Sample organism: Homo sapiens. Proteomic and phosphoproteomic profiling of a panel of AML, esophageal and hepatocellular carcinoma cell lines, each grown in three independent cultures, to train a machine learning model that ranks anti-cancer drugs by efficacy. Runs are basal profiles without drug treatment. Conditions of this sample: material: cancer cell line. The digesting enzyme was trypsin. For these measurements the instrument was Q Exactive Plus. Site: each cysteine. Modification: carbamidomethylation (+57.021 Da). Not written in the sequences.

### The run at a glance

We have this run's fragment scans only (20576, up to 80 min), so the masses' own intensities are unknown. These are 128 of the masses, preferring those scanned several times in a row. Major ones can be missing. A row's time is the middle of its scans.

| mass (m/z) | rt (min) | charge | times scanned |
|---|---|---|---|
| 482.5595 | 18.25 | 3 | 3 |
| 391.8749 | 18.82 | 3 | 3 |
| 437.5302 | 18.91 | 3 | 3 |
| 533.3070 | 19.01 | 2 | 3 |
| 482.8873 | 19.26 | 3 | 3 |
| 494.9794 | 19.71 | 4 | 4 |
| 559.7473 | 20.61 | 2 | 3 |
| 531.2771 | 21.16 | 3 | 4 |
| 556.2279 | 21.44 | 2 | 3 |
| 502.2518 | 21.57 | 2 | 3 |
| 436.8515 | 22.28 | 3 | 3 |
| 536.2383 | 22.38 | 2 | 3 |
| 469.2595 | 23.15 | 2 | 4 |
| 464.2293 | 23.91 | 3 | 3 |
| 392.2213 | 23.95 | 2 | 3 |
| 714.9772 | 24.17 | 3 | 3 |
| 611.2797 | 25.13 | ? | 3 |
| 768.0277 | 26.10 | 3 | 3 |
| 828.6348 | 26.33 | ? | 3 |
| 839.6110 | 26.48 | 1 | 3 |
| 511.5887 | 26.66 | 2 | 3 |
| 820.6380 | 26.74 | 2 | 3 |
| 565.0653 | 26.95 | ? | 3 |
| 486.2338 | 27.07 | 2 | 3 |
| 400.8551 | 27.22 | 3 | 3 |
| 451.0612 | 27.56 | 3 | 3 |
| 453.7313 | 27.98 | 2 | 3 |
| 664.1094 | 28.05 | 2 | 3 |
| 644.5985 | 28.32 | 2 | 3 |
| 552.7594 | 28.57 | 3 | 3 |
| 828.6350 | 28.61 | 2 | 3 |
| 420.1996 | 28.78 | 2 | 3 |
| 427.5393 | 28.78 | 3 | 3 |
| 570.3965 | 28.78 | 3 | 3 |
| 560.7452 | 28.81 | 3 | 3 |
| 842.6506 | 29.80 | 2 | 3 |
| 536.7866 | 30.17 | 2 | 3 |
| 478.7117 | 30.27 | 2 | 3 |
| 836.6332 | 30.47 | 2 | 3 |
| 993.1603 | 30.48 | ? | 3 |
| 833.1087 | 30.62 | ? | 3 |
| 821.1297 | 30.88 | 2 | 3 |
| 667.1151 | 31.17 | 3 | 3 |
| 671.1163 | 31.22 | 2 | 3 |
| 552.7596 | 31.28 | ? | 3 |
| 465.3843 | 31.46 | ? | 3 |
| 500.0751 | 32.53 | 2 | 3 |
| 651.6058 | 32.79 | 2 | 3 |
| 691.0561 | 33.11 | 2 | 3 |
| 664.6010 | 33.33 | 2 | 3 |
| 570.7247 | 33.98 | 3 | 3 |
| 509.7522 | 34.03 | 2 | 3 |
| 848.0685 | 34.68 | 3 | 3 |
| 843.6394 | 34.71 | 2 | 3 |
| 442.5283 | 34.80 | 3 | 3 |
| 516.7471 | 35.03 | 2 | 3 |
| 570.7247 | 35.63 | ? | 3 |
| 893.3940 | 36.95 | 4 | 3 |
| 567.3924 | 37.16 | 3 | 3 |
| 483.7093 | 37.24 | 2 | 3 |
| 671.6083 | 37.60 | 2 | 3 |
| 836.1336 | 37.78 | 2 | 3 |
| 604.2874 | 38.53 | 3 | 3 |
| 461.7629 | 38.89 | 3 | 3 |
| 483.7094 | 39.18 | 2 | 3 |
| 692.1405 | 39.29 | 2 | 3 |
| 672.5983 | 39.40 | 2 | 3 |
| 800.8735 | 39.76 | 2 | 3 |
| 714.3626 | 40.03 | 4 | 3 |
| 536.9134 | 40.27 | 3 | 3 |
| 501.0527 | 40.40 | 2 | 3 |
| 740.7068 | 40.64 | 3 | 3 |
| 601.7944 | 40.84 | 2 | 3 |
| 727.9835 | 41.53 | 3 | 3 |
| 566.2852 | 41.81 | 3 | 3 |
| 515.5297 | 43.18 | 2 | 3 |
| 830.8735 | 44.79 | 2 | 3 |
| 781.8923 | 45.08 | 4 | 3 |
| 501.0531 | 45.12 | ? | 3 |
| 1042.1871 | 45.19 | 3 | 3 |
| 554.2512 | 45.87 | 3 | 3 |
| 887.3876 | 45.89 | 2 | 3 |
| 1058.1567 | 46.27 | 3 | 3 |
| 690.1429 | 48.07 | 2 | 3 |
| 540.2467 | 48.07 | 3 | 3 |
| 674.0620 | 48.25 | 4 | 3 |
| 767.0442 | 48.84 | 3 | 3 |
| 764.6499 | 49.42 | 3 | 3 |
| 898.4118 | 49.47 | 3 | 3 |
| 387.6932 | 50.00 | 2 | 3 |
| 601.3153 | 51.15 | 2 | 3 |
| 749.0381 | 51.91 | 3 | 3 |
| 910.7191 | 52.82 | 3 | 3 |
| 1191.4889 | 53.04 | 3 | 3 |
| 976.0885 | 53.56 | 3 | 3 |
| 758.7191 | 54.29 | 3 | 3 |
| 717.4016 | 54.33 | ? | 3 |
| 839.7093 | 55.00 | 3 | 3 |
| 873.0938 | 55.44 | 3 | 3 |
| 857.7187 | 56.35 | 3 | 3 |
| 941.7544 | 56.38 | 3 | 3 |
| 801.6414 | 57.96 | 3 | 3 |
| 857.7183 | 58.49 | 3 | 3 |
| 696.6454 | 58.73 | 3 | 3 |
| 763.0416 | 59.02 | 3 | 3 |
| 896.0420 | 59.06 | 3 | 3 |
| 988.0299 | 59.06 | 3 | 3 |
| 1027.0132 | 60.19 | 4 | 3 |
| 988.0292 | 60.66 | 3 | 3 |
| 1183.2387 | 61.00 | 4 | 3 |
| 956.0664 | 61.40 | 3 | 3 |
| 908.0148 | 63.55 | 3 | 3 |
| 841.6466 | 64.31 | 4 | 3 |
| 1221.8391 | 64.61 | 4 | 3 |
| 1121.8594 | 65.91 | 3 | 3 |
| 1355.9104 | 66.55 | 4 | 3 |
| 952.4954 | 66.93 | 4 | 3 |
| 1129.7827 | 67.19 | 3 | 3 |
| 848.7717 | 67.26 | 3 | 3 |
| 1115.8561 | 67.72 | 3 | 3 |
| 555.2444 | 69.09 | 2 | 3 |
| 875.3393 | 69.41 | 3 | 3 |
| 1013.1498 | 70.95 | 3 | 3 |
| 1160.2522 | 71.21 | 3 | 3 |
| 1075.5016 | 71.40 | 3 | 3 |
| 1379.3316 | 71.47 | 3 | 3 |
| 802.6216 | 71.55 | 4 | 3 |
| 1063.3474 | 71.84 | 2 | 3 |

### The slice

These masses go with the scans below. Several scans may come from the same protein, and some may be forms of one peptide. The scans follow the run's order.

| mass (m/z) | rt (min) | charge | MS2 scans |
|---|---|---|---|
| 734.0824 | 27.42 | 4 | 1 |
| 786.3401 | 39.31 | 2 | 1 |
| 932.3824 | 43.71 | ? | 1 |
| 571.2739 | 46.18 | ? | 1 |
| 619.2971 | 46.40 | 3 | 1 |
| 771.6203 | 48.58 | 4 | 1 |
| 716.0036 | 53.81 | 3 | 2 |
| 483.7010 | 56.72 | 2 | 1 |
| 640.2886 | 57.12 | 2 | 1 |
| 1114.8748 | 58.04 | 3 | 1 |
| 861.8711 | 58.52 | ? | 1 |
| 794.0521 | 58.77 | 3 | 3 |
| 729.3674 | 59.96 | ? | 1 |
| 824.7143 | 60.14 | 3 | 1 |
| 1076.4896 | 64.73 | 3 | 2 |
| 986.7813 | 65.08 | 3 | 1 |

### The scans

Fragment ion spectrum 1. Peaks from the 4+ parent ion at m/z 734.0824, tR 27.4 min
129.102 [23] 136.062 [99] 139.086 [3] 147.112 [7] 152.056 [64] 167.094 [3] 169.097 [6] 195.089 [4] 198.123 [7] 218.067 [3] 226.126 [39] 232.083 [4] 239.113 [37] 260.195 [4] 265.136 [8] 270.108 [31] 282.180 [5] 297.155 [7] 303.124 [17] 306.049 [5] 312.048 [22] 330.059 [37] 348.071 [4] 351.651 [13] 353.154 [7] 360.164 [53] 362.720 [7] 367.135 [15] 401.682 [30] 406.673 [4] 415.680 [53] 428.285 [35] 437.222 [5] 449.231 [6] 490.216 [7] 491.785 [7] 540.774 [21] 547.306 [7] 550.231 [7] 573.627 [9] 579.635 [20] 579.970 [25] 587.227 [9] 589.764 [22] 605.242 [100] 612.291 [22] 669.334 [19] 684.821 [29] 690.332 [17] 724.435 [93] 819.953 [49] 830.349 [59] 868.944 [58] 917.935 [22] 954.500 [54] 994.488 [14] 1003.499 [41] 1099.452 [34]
Matched peaks: 147.112 y1; 260.195 y2; 428.285 y4; 724.435 y7; 362.720 y7²⁺; 917.935 y16²⁺; 612.291 y16³⁺; 239.113 b2; 353.154 b3; 490.216 b4; 605.242 b5; 303.124 b5²⁺; 351.651 b6²⁺; 830.349 b7; 415.680 b7²⁺; 1099.452 b10; 550.231 b10²⁺; 129.102 y1-H2O; 868.944 y16-H3PO4²⁺; 1003.499 y19-H3PO4²⁺; 587.227 b5-H2O; 406.673 b7-H2O²⁺; 169.097 int(PA); 270.108 int(PGD); 282.180 int(PAL); 297.155 int(PAQ); 367.135 int(NHD)
Proposed sequence: THNHDPQPGDPNSRPS(+79.97)S(+79.97)PKPAQPALK [0.40]; alternatively THNHDPQPGDPNS(+79.97)RPSS(+79.97)PKPAQPALK [0.35]; alternatively THNHDPQPGDPNS(+79.97)RPS(+79.97)SPKPAQPALK [0.10]
The site of the modification is ambiguous.

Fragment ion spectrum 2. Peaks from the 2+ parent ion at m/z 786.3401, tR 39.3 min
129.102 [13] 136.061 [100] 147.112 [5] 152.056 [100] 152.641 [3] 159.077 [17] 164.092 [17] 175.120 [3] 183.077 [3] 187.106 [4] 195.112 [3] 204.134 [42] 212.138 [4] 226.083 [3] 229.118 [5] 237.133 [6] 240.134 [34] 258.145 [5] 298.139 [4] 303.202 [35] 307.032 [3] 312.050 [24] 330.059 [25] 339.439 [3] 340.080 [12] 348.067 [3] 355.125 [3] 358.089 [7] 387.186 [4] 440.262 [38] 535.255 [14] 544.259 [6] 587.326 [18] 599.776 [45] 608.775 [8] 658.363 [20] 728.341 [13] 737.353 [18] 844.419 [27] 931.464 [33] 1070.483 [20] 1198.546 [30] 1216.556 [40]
Matched peaks: 147.112 y1; 204.134 y2; 303.202 y3; 440.262 y4; 587.326 y5; 658.363 y6; 844.419 y8; 931.464 y9; 159.077 b2; 258.145 b3; 387.186 b4; 129.102 y1-H2O; 187.106 y2-NH3; 544.259 y11-H3PO4²⁺; 1216.556 y12-H3PO4; 608.775 y12-H3PO4²⁺; 240.134 b3-H2O; 737.353 precursor-H3PO4²⁺; 229.118 int(VE); 237.133 int(HV)
Proposed sequence: ASVES(+79.97)SSGEAFHVGK [0.80]; alternatively ASVESS(+79.97)SGEAFHVGK [0.20]
The site of the modification is ambiguous.

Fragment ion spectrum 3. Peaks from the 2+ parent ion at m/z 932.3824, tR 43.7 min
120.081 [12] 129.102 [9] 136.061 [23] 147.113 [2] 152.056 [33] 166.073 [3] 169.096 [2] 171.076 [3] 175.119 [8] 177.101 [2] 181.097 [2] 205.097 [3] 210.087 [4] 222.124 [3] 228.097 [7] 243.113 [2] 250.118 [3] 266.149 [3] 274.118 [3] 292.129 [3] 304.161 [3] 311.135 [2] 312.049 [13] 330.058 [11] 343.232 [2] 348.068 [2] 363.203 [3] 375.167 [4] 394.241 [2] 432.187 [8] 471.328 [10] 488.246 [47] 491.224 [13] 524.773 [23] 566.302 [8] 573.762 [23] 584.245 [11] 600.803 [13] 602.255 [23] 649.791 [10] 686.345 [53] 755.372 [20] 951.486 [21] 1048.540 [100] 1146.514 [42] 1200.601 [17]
Matched peaks: 175.119 y1; 304.161 y2; 488.246 y4; 686.345 y6; 1146.514 y10; 573.762 y10²⁺; 205.097 b2; 292.129 b3; 755.372 y7-H3PO4; 951.486 y9-H3PO4; 1048.540 y10-H3PO4; 524.773 y10-H3PO4²⁺; 274.118 b3-H2O; 375.167 b4-H3PO4; 432.187 b5-H3PO4; 177.101 a2; 120.081 immonium F
Proposed sequence: FGST(+79.97)GSTPPVS(+79.97)PTPSER [0.70]; alternatively FGSTGS(+79.97)TPPVS(+79.97)PTPSER [0.15]; alternatively FGS(+79.97)TGSTPPVS(+79.97)PTPSER [0.10]
The site of the modification is ambiguous.

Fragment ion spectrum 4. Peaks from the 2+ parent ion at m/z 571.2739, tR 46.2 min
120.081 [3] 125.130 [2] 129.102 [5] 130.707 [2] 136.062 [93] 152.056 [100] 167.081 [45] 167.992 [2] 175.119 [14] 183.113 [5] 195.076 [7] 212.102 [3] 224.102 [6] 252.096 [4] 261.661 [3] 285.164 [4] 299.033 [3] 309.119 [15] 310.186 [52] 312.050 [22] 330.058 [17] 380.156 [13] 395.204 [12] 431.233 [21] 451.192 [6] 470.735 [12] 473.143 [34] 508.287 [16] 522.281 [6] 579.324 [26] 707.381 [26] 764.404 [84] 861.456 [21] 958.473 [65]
Matched peaks: 175.119 y1; 579.324 y4; 707.381 y5; 764.404 y6; 861.456 y7; 431.233 y7²⁺; 285.164 y2-H2O; 183.113 b2-H3PO4; 522.281 precursor-H3PO4²⁺
Proposed sequence: LS(+79.97)PGQYLQR [0.65]

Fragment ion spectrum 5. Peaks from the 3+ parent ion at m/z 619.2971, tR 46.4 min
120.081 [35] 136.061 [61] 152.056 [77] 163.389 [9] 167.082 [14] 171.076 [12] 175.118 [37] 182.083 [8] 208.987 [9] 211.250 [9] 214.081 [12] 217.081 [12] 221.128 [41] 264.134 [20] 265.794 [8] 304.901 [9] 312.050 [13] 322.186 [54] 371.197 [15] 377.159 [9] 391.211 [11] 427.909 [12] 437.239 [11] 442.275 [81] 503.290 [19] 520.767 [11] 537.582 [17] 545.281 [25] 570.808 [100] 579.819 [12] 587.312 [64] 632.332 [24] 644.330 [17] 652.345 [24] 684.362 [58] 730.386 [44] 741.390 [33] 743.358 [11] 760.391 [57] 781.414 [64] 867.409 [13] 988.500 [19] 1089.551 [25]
Matched peaks: no assignments
Proposed sequence: not identified

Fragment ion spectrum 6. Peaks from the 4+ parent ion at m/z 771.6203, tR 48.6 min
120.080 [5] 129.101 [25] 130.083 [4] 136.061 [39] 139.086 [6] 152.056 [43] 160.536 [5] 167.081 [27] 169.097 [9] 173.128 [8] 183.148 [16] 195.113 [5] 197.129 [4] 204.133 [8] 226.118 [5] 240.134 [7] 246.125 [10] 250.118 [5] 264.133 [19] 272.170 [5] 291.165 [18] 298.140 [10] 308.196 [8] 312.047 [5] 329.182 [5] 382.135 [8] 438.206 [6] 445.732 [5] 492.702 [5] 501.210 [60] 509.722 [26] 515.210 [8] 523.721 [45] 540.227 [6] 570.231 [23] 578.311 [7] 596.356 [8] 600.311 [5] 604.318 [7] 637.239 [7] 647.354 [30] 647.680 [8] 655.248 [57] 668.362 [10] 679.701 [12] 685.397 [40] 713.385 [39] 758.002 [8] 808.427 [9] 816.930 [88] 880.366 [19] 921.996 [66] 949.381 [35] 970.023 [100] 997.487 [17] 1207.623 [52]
Matched peaks: 204.133 y2; 291.165 y3; 578.311 y6; 997.487 y10; 1207.623 y12; 604.318 y12²⁺; 668.362 y13²⁺; 816.930 y16²⁺; 921.996 y18²⁺; 647.354 y19³⁺; 679.701 y20³⁺; 540.227 b4; 655.248 b5; 880.366 b7; 129.101 y1-H2O; 130.083 y1-NH3; 637.239 b5-H2O; 949.381 b8-H3PO4; 523.721 b9-H3PO4²⁺; 246.125 a2; 169.097 int(PA); 195.113 int(PP); 226.118 int(PQ); 298.140 int(PAE); 308.196 int(PPL); 329.182 int(AEK); 382.135 int(HED); 120.080 immonium F
Proposed sequence: CLHEDPQS(+79.97)PPPLPAEKPIGNTFSTVSGK [0.90]

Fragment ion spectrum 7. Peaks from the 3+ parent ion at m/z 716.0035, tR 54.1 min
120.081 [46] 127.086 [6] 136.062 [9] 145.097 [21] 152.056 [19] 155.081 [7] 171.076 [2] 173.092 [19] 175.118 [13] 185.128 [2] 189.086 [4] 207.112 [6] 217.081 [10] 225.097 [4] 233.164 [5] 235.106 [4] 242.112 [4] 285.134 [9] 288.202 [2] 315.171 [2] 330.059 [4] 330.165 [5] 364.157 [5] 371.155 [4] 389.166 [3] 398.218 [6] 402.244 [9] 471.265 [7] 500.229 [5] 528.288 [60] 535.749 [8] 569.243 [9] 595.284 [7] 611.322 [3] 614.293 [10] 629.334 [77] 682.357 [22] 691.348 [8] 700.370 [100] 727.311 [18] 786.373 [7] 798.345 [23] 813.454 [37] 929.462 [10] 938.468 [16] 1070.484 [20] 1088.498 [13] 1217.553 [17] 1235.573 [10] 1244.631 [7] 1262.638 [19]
Matched peaks: 175.118 y1; 288.202 y2; 402.244 y3; 569.243 y4; 727.311 y6; 364.157 y6²⁺; 798.345 y7; 173.092 b2; 389.166 b4; 786.373 b7; 1088.498 b10; 1235.573 b11; 471.265 y4-H3PO4; 528.288 y5-H3PO4; 629.334 y6-H3PO4; 315.171 y6-H3PO4²⁺; 700.370 y7-H3PO4; 813.454 y8-H3PO4; 1262.638 y12-H3PO4; 938.468 y17-H3PO4²⁺; 155.081 b2-H2O; 242.112 b3-H2O; 371.155 b4-H2O; 1070.484 b10-H2O; 535.749 b10-H2O²⁺; 1217.553 b11-H2O; 145.097 a2; 171.076 int(TS-H2O); 185.128 int(LA); 189.086 int(TS); 207.112 int(SF-CO); 217.081 int(SE); 225.097 int(HS); 235.106 int(SF); 285.134 int(FH); 330.165 int(SEI); 398.218 int(IFH); 120.081 immonium F
Proposed sequence: ATSEIFHSQSFLATGS(+79.97)NLR [0.99]

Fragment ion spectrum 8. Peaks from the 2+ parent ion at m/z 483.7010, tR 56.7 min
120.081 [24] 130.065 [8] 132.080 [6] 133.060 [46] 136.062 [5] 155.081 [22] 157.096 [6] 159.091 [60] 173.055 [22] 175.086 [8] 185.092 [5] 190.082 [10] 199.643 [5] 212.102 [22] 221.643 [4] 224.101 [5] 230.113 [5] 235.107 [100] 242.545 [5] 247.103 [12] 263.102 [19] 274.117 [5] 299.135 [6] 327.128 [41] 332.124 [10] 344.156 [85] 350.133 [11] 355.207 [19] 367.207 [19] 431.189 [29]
Matched peaks: 133.060 y1; 190.082 y2; 247.103 y3; 344.156 y4; 431.189 y5; 263.102 b2; 350.133 b3; 173.055 y2-NH3; 327.128 y4-NH3; 332.124 b3-H2O; 235.107 a2; 155.081 int(PG); 157.096 int(SP-CO); 185.092 int(SP); 212.102 int(PGG); 274.117 int(SW); 299.135 int(SPGG); 120.081 immonium F; 159.091 immonium W
Proposed sequence: DFSWSPGGN [0.99]

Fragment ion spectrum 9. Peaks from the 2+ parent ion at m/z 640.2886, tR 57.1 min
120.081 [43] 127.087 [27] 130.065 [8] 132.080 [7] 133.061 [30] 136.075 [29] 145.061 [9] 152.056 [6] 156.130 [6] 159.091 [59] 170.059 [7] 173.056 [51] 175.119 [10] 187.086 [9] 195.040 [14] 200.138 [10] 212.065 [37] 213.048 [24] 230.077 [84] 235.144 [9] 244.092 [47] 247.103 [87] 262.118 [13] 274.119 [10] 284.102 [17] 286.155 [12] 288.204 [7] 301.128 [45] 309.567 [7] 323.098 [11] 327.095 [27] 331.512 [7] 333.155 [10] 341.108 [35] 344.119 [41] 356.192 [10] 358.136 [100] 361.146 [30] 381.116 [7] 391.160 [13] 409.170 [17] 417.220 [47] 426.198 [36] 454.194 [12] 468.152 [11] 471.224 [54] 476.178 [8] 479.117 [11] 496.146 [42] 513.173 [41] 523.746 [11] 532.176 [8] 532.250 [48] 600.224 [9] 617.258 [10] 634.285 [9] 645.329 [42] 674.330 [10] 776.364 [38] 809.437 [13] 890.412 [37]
Matched peaks: 133.061 y1; 247.103 y2; 361.146 y3; 230.077 b2; 358.136 b3; 471.224 b4; 634.285 b5; 344.119 y3-NH3; 212.065 b2-H2O; 213.048 b2-NH3; 341.108 b3-NH3; 454.194 b4-NH3; 617.258 b5-NH3; 286.155 int(VW); 301.128 int(WN); 356.192 int(NQL); 136.075 immonium Y; 159.091 immonium W
Proposed sequence: DNQLYVWNNN [0.99]

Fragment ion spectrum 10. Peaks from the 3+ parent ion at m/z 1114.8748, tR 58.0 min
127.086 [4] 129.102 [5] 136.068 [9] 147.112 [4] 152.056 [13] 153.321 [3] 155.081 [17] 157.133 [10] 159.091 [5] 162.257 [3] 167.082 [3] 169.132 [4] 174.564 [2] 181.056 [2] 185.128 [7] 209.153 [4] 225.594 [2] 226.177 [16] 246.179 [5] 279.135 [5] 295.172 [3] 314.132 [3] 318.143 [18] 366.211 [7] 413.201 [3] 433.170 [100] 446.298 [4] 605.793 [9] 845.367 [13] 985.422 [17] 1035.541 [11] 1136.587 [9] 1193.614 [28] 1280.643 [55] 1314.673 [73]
Matched peaks: 147.112 y1; 246.179 y2; 446.298 y4; 1035.541 y9; 1136.587 y10; 1193.614 y11; 1280.643 y12; 185.128 b2; 129.102 y1-H2O; 1314.673 y26-H3PO4²⁺; 157.133 a2; 127.086 int(PG-CO); 155.081 int(PG); 314.132 int(PDT); 318.143 int(PGY); 413.201 int(PDTV); 433.170 int(PGYD); 159.091 immonium W
Proposed sequence: LAPGYDPDTVAS(+79.97)PKPVSSTVSGTTQSWSSLVK [0.45]; alternatively LAPGYDPDTVASPKPVSS(+79.97)TVSGTTQSWSSLVK [0.20]; alternatively LAPGYDPDTVASPKPVS(+79.97)STVSGTTQSWSSLVK [0.20]
The site of the modification is ambiguous.

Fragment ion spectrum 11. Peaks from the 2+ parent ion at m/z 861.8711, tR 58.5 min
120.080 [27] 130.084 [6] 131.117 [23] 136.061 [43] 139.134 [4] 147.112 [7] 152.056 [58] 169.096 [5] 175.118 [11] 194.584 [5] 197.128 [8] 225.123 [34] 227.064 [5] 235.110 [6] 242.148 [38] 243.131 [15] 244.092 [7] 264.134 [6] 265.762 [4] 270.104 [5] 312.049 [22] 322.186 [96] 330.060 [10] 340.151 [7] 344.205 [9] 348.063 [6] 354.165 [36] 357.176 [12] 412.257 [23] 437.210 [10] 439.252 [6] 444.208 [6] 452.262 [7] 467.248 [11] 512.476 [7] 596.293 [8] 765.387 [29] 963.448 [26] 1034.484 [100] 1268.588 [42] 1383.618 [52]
Matched peaks: 175.118 y1; 322.186 y2; 437.210 y3; 765.387 y6; 242.148 b2; 357.176 b3; 444.208 b4; 963.448 y8-H3PO4; 1034.484 y9-H3PO4; 1268.588 y11-H3PO4; 1383.618 y12-H3PO4; 225.123 b2-NH3; 340.151 b3-NH3; 244.092 int(QD); 120.080 immonium F
Proposed sequence: LQDSFAS(+79.97)ETNLDFR [0.99]

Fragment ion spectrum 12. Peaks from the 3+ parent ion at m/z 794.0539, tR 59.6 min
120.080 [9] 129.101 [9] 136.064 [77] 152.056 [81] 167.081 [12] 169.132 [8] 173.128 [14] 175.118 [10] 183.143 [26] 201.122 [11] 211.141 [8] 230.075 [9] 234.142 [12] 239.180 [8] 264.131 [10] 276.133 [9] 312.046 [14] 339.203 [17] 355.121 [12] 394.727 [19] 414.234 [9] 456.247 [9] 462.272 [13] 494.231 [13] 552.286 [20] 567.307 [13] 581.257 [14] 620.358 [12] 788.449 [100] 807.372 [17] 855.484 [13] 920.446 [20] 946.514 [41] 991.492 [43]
Matched peaks: 234.142 y2; 620.358 y6; 788.449 y8; 394.727 y8²⁺; 946.514 y10; 201.122 b2; 129.101 y1-H2O; 567.307 b6-H3PO4; 173.128 a2; 339.203 int(PLQ)
Proposed sequence: ISPLSS(+79.97)PCSSPLQGTPASSLVSK [0.35]; alternatively ISPLSSPCSS(+79.97)PLQGTPASSLVSK [0.30]; alternatively ISPLS(+79.97)SPCSSPLQGTPASSLVSK [0.10]; alternatively ISPLSSPCS(+79.97)SPLQGTPASSLVSK [0.05]
The site of the modification is ambiguous.

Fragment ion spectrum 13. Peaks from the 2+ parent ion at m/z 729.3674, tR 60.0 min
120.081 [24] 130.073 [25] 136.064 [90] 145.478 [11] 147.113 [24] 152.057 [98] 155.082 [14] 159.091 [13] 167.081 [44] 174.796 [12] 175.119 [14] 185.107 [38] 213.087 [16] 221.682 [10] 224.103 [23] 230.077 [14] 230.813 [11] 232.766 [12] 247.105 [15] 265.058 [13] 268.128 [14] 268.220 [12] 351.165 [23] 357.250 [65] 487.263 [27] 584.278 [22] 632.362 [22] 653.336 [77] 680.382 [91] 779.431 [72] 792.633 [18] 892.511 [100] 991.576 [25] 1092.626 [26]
Matched peaks: 147.113 y1; 357.250 y3; 632.362 y6; 779.431 y7; 892.511 y8; 991.576 y9; 1092.626 y10; 265.058 b2; 167.081 b2-H3PO4; 268.128 b3-H3PO4; 680.382 precursor-H3PO4²⁺; 120.081 immonium F
Proposed sequence: S(+79.97)PTTVLFTSSPIK [0.99]

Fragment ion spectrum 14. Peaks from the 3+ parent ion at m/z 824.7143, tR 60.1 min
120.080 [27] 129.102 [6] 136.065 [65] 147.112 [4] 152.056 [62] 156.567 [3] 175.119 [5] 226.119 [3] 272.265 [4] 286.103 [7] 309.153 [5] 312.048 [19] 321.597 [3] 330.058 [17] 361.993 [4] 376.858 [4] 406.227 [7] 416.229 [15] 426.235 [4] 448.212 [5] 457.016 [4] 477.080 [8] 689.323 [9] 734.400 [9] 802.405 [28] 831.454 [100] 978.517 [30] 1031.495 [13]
Matched peaks: 147.112 y1; 406.227 y4; 734.400 y7; 831.454 y8; 416.229 y8²⁺; 978.517 y9; 129.102 y1-H2O; 309.153 b3-H3PO4; 689.323 b7-H3PO4; 802.405 b8-H3PO4; 226.119 int(PQ); 120.080 immonium F
Proposed sequence: T(+79.97)PQGPPEIYSDTQFPSLQSTAK [0.80]

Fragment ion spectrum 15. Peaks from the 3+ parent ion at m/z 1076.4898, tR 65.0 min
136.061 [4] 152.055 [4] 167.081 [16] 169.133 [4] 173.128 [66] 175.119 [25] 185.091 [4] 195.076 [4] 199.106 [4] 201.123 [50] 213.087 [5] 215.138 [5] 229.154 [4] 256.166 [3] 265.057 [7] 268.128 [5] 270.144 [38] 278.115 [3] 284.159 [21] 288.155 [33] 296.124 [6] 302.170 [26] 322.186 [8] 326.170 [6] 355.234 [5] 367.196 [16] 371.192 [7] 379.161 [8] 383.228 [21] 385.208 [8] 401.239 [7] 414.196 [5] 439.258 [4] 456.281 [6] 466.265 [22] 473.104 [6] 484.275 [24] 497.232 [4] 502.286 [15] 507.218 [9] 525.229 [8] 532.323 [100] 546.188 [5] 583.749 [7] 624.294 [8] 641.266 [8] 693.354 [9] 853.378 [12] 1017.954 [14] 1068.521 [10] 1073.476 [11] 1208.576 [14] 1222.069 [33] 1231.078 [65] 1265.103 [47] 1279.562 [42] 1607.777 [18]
Matched peaks: 175.119 y1; 322.186 y2; 532.323 y4; 583.749 y9²⁺; 641.266 y10²⁺; 853.378 y14²⁺; 1017.954 y17²⁺; 201.123 b2; 288.155 b3; 401.239 b4; 502.286 b5; 1068.521 y9-H3PO4; 1607.777 y14-H3PO4; 1073.476 y18-NH3²⁺; 270.144 b3-H2O; 383.228 b4-H2O; 484.275 b5-H2O; 173.128 a2; 185.091 int(PD-CO); 199.106 int(TP); 213.087 int(PD); 215.138 int(LT); 265.057 int(PS(+79.97)); 284.159 int(SLT-H2O); 302.170 int(SLT); 326.170 int(PDL)
Proposed sequence: TVSLTPS(+79.97)PTTQVETPDLVDHDNTS(+79.97)PLFR [0.65]; alternatively TVSLTPS(+79.97)PTTQVETPDLVDHDNT(+79.97)SPLFR [0.05]; alternatively TVSLTPSPTTQVET(+79.97)PDLVDHDNTS(+79.97)PLFR [0.05]; alternatively TVSLTPSPT(+79.97)TQVETPDLVDHDNTS(+79.97)PLFR [0.05]
The site of the modification is ambiguous.

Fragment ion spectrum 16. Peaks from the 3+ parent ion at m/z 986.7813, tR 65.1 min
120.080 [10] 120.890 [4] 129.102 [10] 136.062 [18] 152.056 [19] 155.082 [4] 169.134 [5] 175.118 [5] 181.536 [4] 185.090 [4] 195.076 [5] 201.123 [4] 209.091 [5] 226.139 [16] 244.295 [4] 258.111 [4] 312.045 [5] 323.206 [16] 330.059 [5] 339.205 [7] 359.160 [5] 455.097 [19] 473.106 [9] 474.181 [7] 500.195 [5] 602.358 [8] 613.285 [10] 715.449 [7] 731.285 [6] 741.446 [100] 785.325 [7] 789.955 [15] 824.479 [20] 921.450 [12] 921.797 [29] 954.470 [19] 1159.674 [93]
Matched peaks: 175.118 y1; 602.358 y6; 715.449 y7; 1159.674 y11; 741.446 y14²⁺; 359.160 b3; 474.181 b4; 731.285 b6; 824.479 y16-H3PO4²⁺; 201.123 int(TV); 323.206 int(PPK); 120.080 immonium F
Proposed sequence: DKDDQEWES(+79.97)PS(+79.97)PPKPTVFISGVIAR [0.90]

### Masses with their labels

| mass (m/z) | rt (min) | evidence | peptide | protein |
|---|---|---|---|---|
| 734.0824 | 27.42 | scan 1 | THNHDPQPGDPNSRPS(+79.97)S(+79.97)PKPAQPALK (site uncertain) | EPS8L3 |
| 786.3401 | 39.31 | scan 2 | ASVES(+79.97)SSGEAFHVGK (site uncertain) | AHSG of Bos taurus, a contaminant |
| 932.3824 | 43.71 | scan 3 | FGST(+79.97)GSTPPVS(+79.97)PTPSER (site uncertain) | MRTFA |
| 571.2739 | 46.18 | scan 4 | LS(+79.97)PGQYLQR (uncertain) | - |
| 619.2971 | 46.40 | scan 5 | unknown | - |
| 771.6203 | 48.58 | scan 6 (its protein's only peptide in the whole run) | CLHEDPQS(+79.97)PPPLPAEKPIGNTFSTVSGK | SH3D19 (rests on one peptide) |
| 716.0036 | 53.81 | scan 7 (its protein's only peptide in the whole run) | ATSEIFHSQSFLATGS(+79.97)NLR | SEPTIN10 (rests on one peptide) |
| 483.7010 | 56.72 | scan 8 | DFSWSPGGN | EIF3B |
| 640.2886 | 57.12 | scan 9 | DNQLYVWNNN | ADGRL2 |
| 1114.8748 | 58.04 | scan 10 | LAPGYDPDTVAS(+79.97)PKPVSSTVSGTTQSWSSLVK (only a guess) | HECTD1, if the peptide is right |
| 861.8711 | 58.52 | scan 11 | LQDSFAS(+79.97)ETNLDFR | NUP205 |
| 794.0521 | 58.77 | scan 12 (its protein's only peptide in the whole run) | ISPLSS(+79.97)PCSSPLQGTPASSLVSK (site uncertain) | PDE3A (rests on one peptide) |
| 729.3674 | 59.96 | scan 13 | S(+79.97)PTTVLFTSSPIK | RFX7 |
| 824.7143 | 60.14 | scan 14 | T(+79.97)PQGPPEIYSDTQFPSLQSTAK (uncertain) | CDV3, if the peptide is right |
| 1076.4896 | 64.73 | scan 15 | TVSLTPS(+79.97)PTTQVETPDLVDHDNTS(+79.97)PLFR (uncertain) | PTPN12, if the peptide is right |
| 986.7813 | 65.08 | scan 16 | DKDDQEWES(+79.97)PS(+79.97)PPKPTVFISGVIAR | DAP |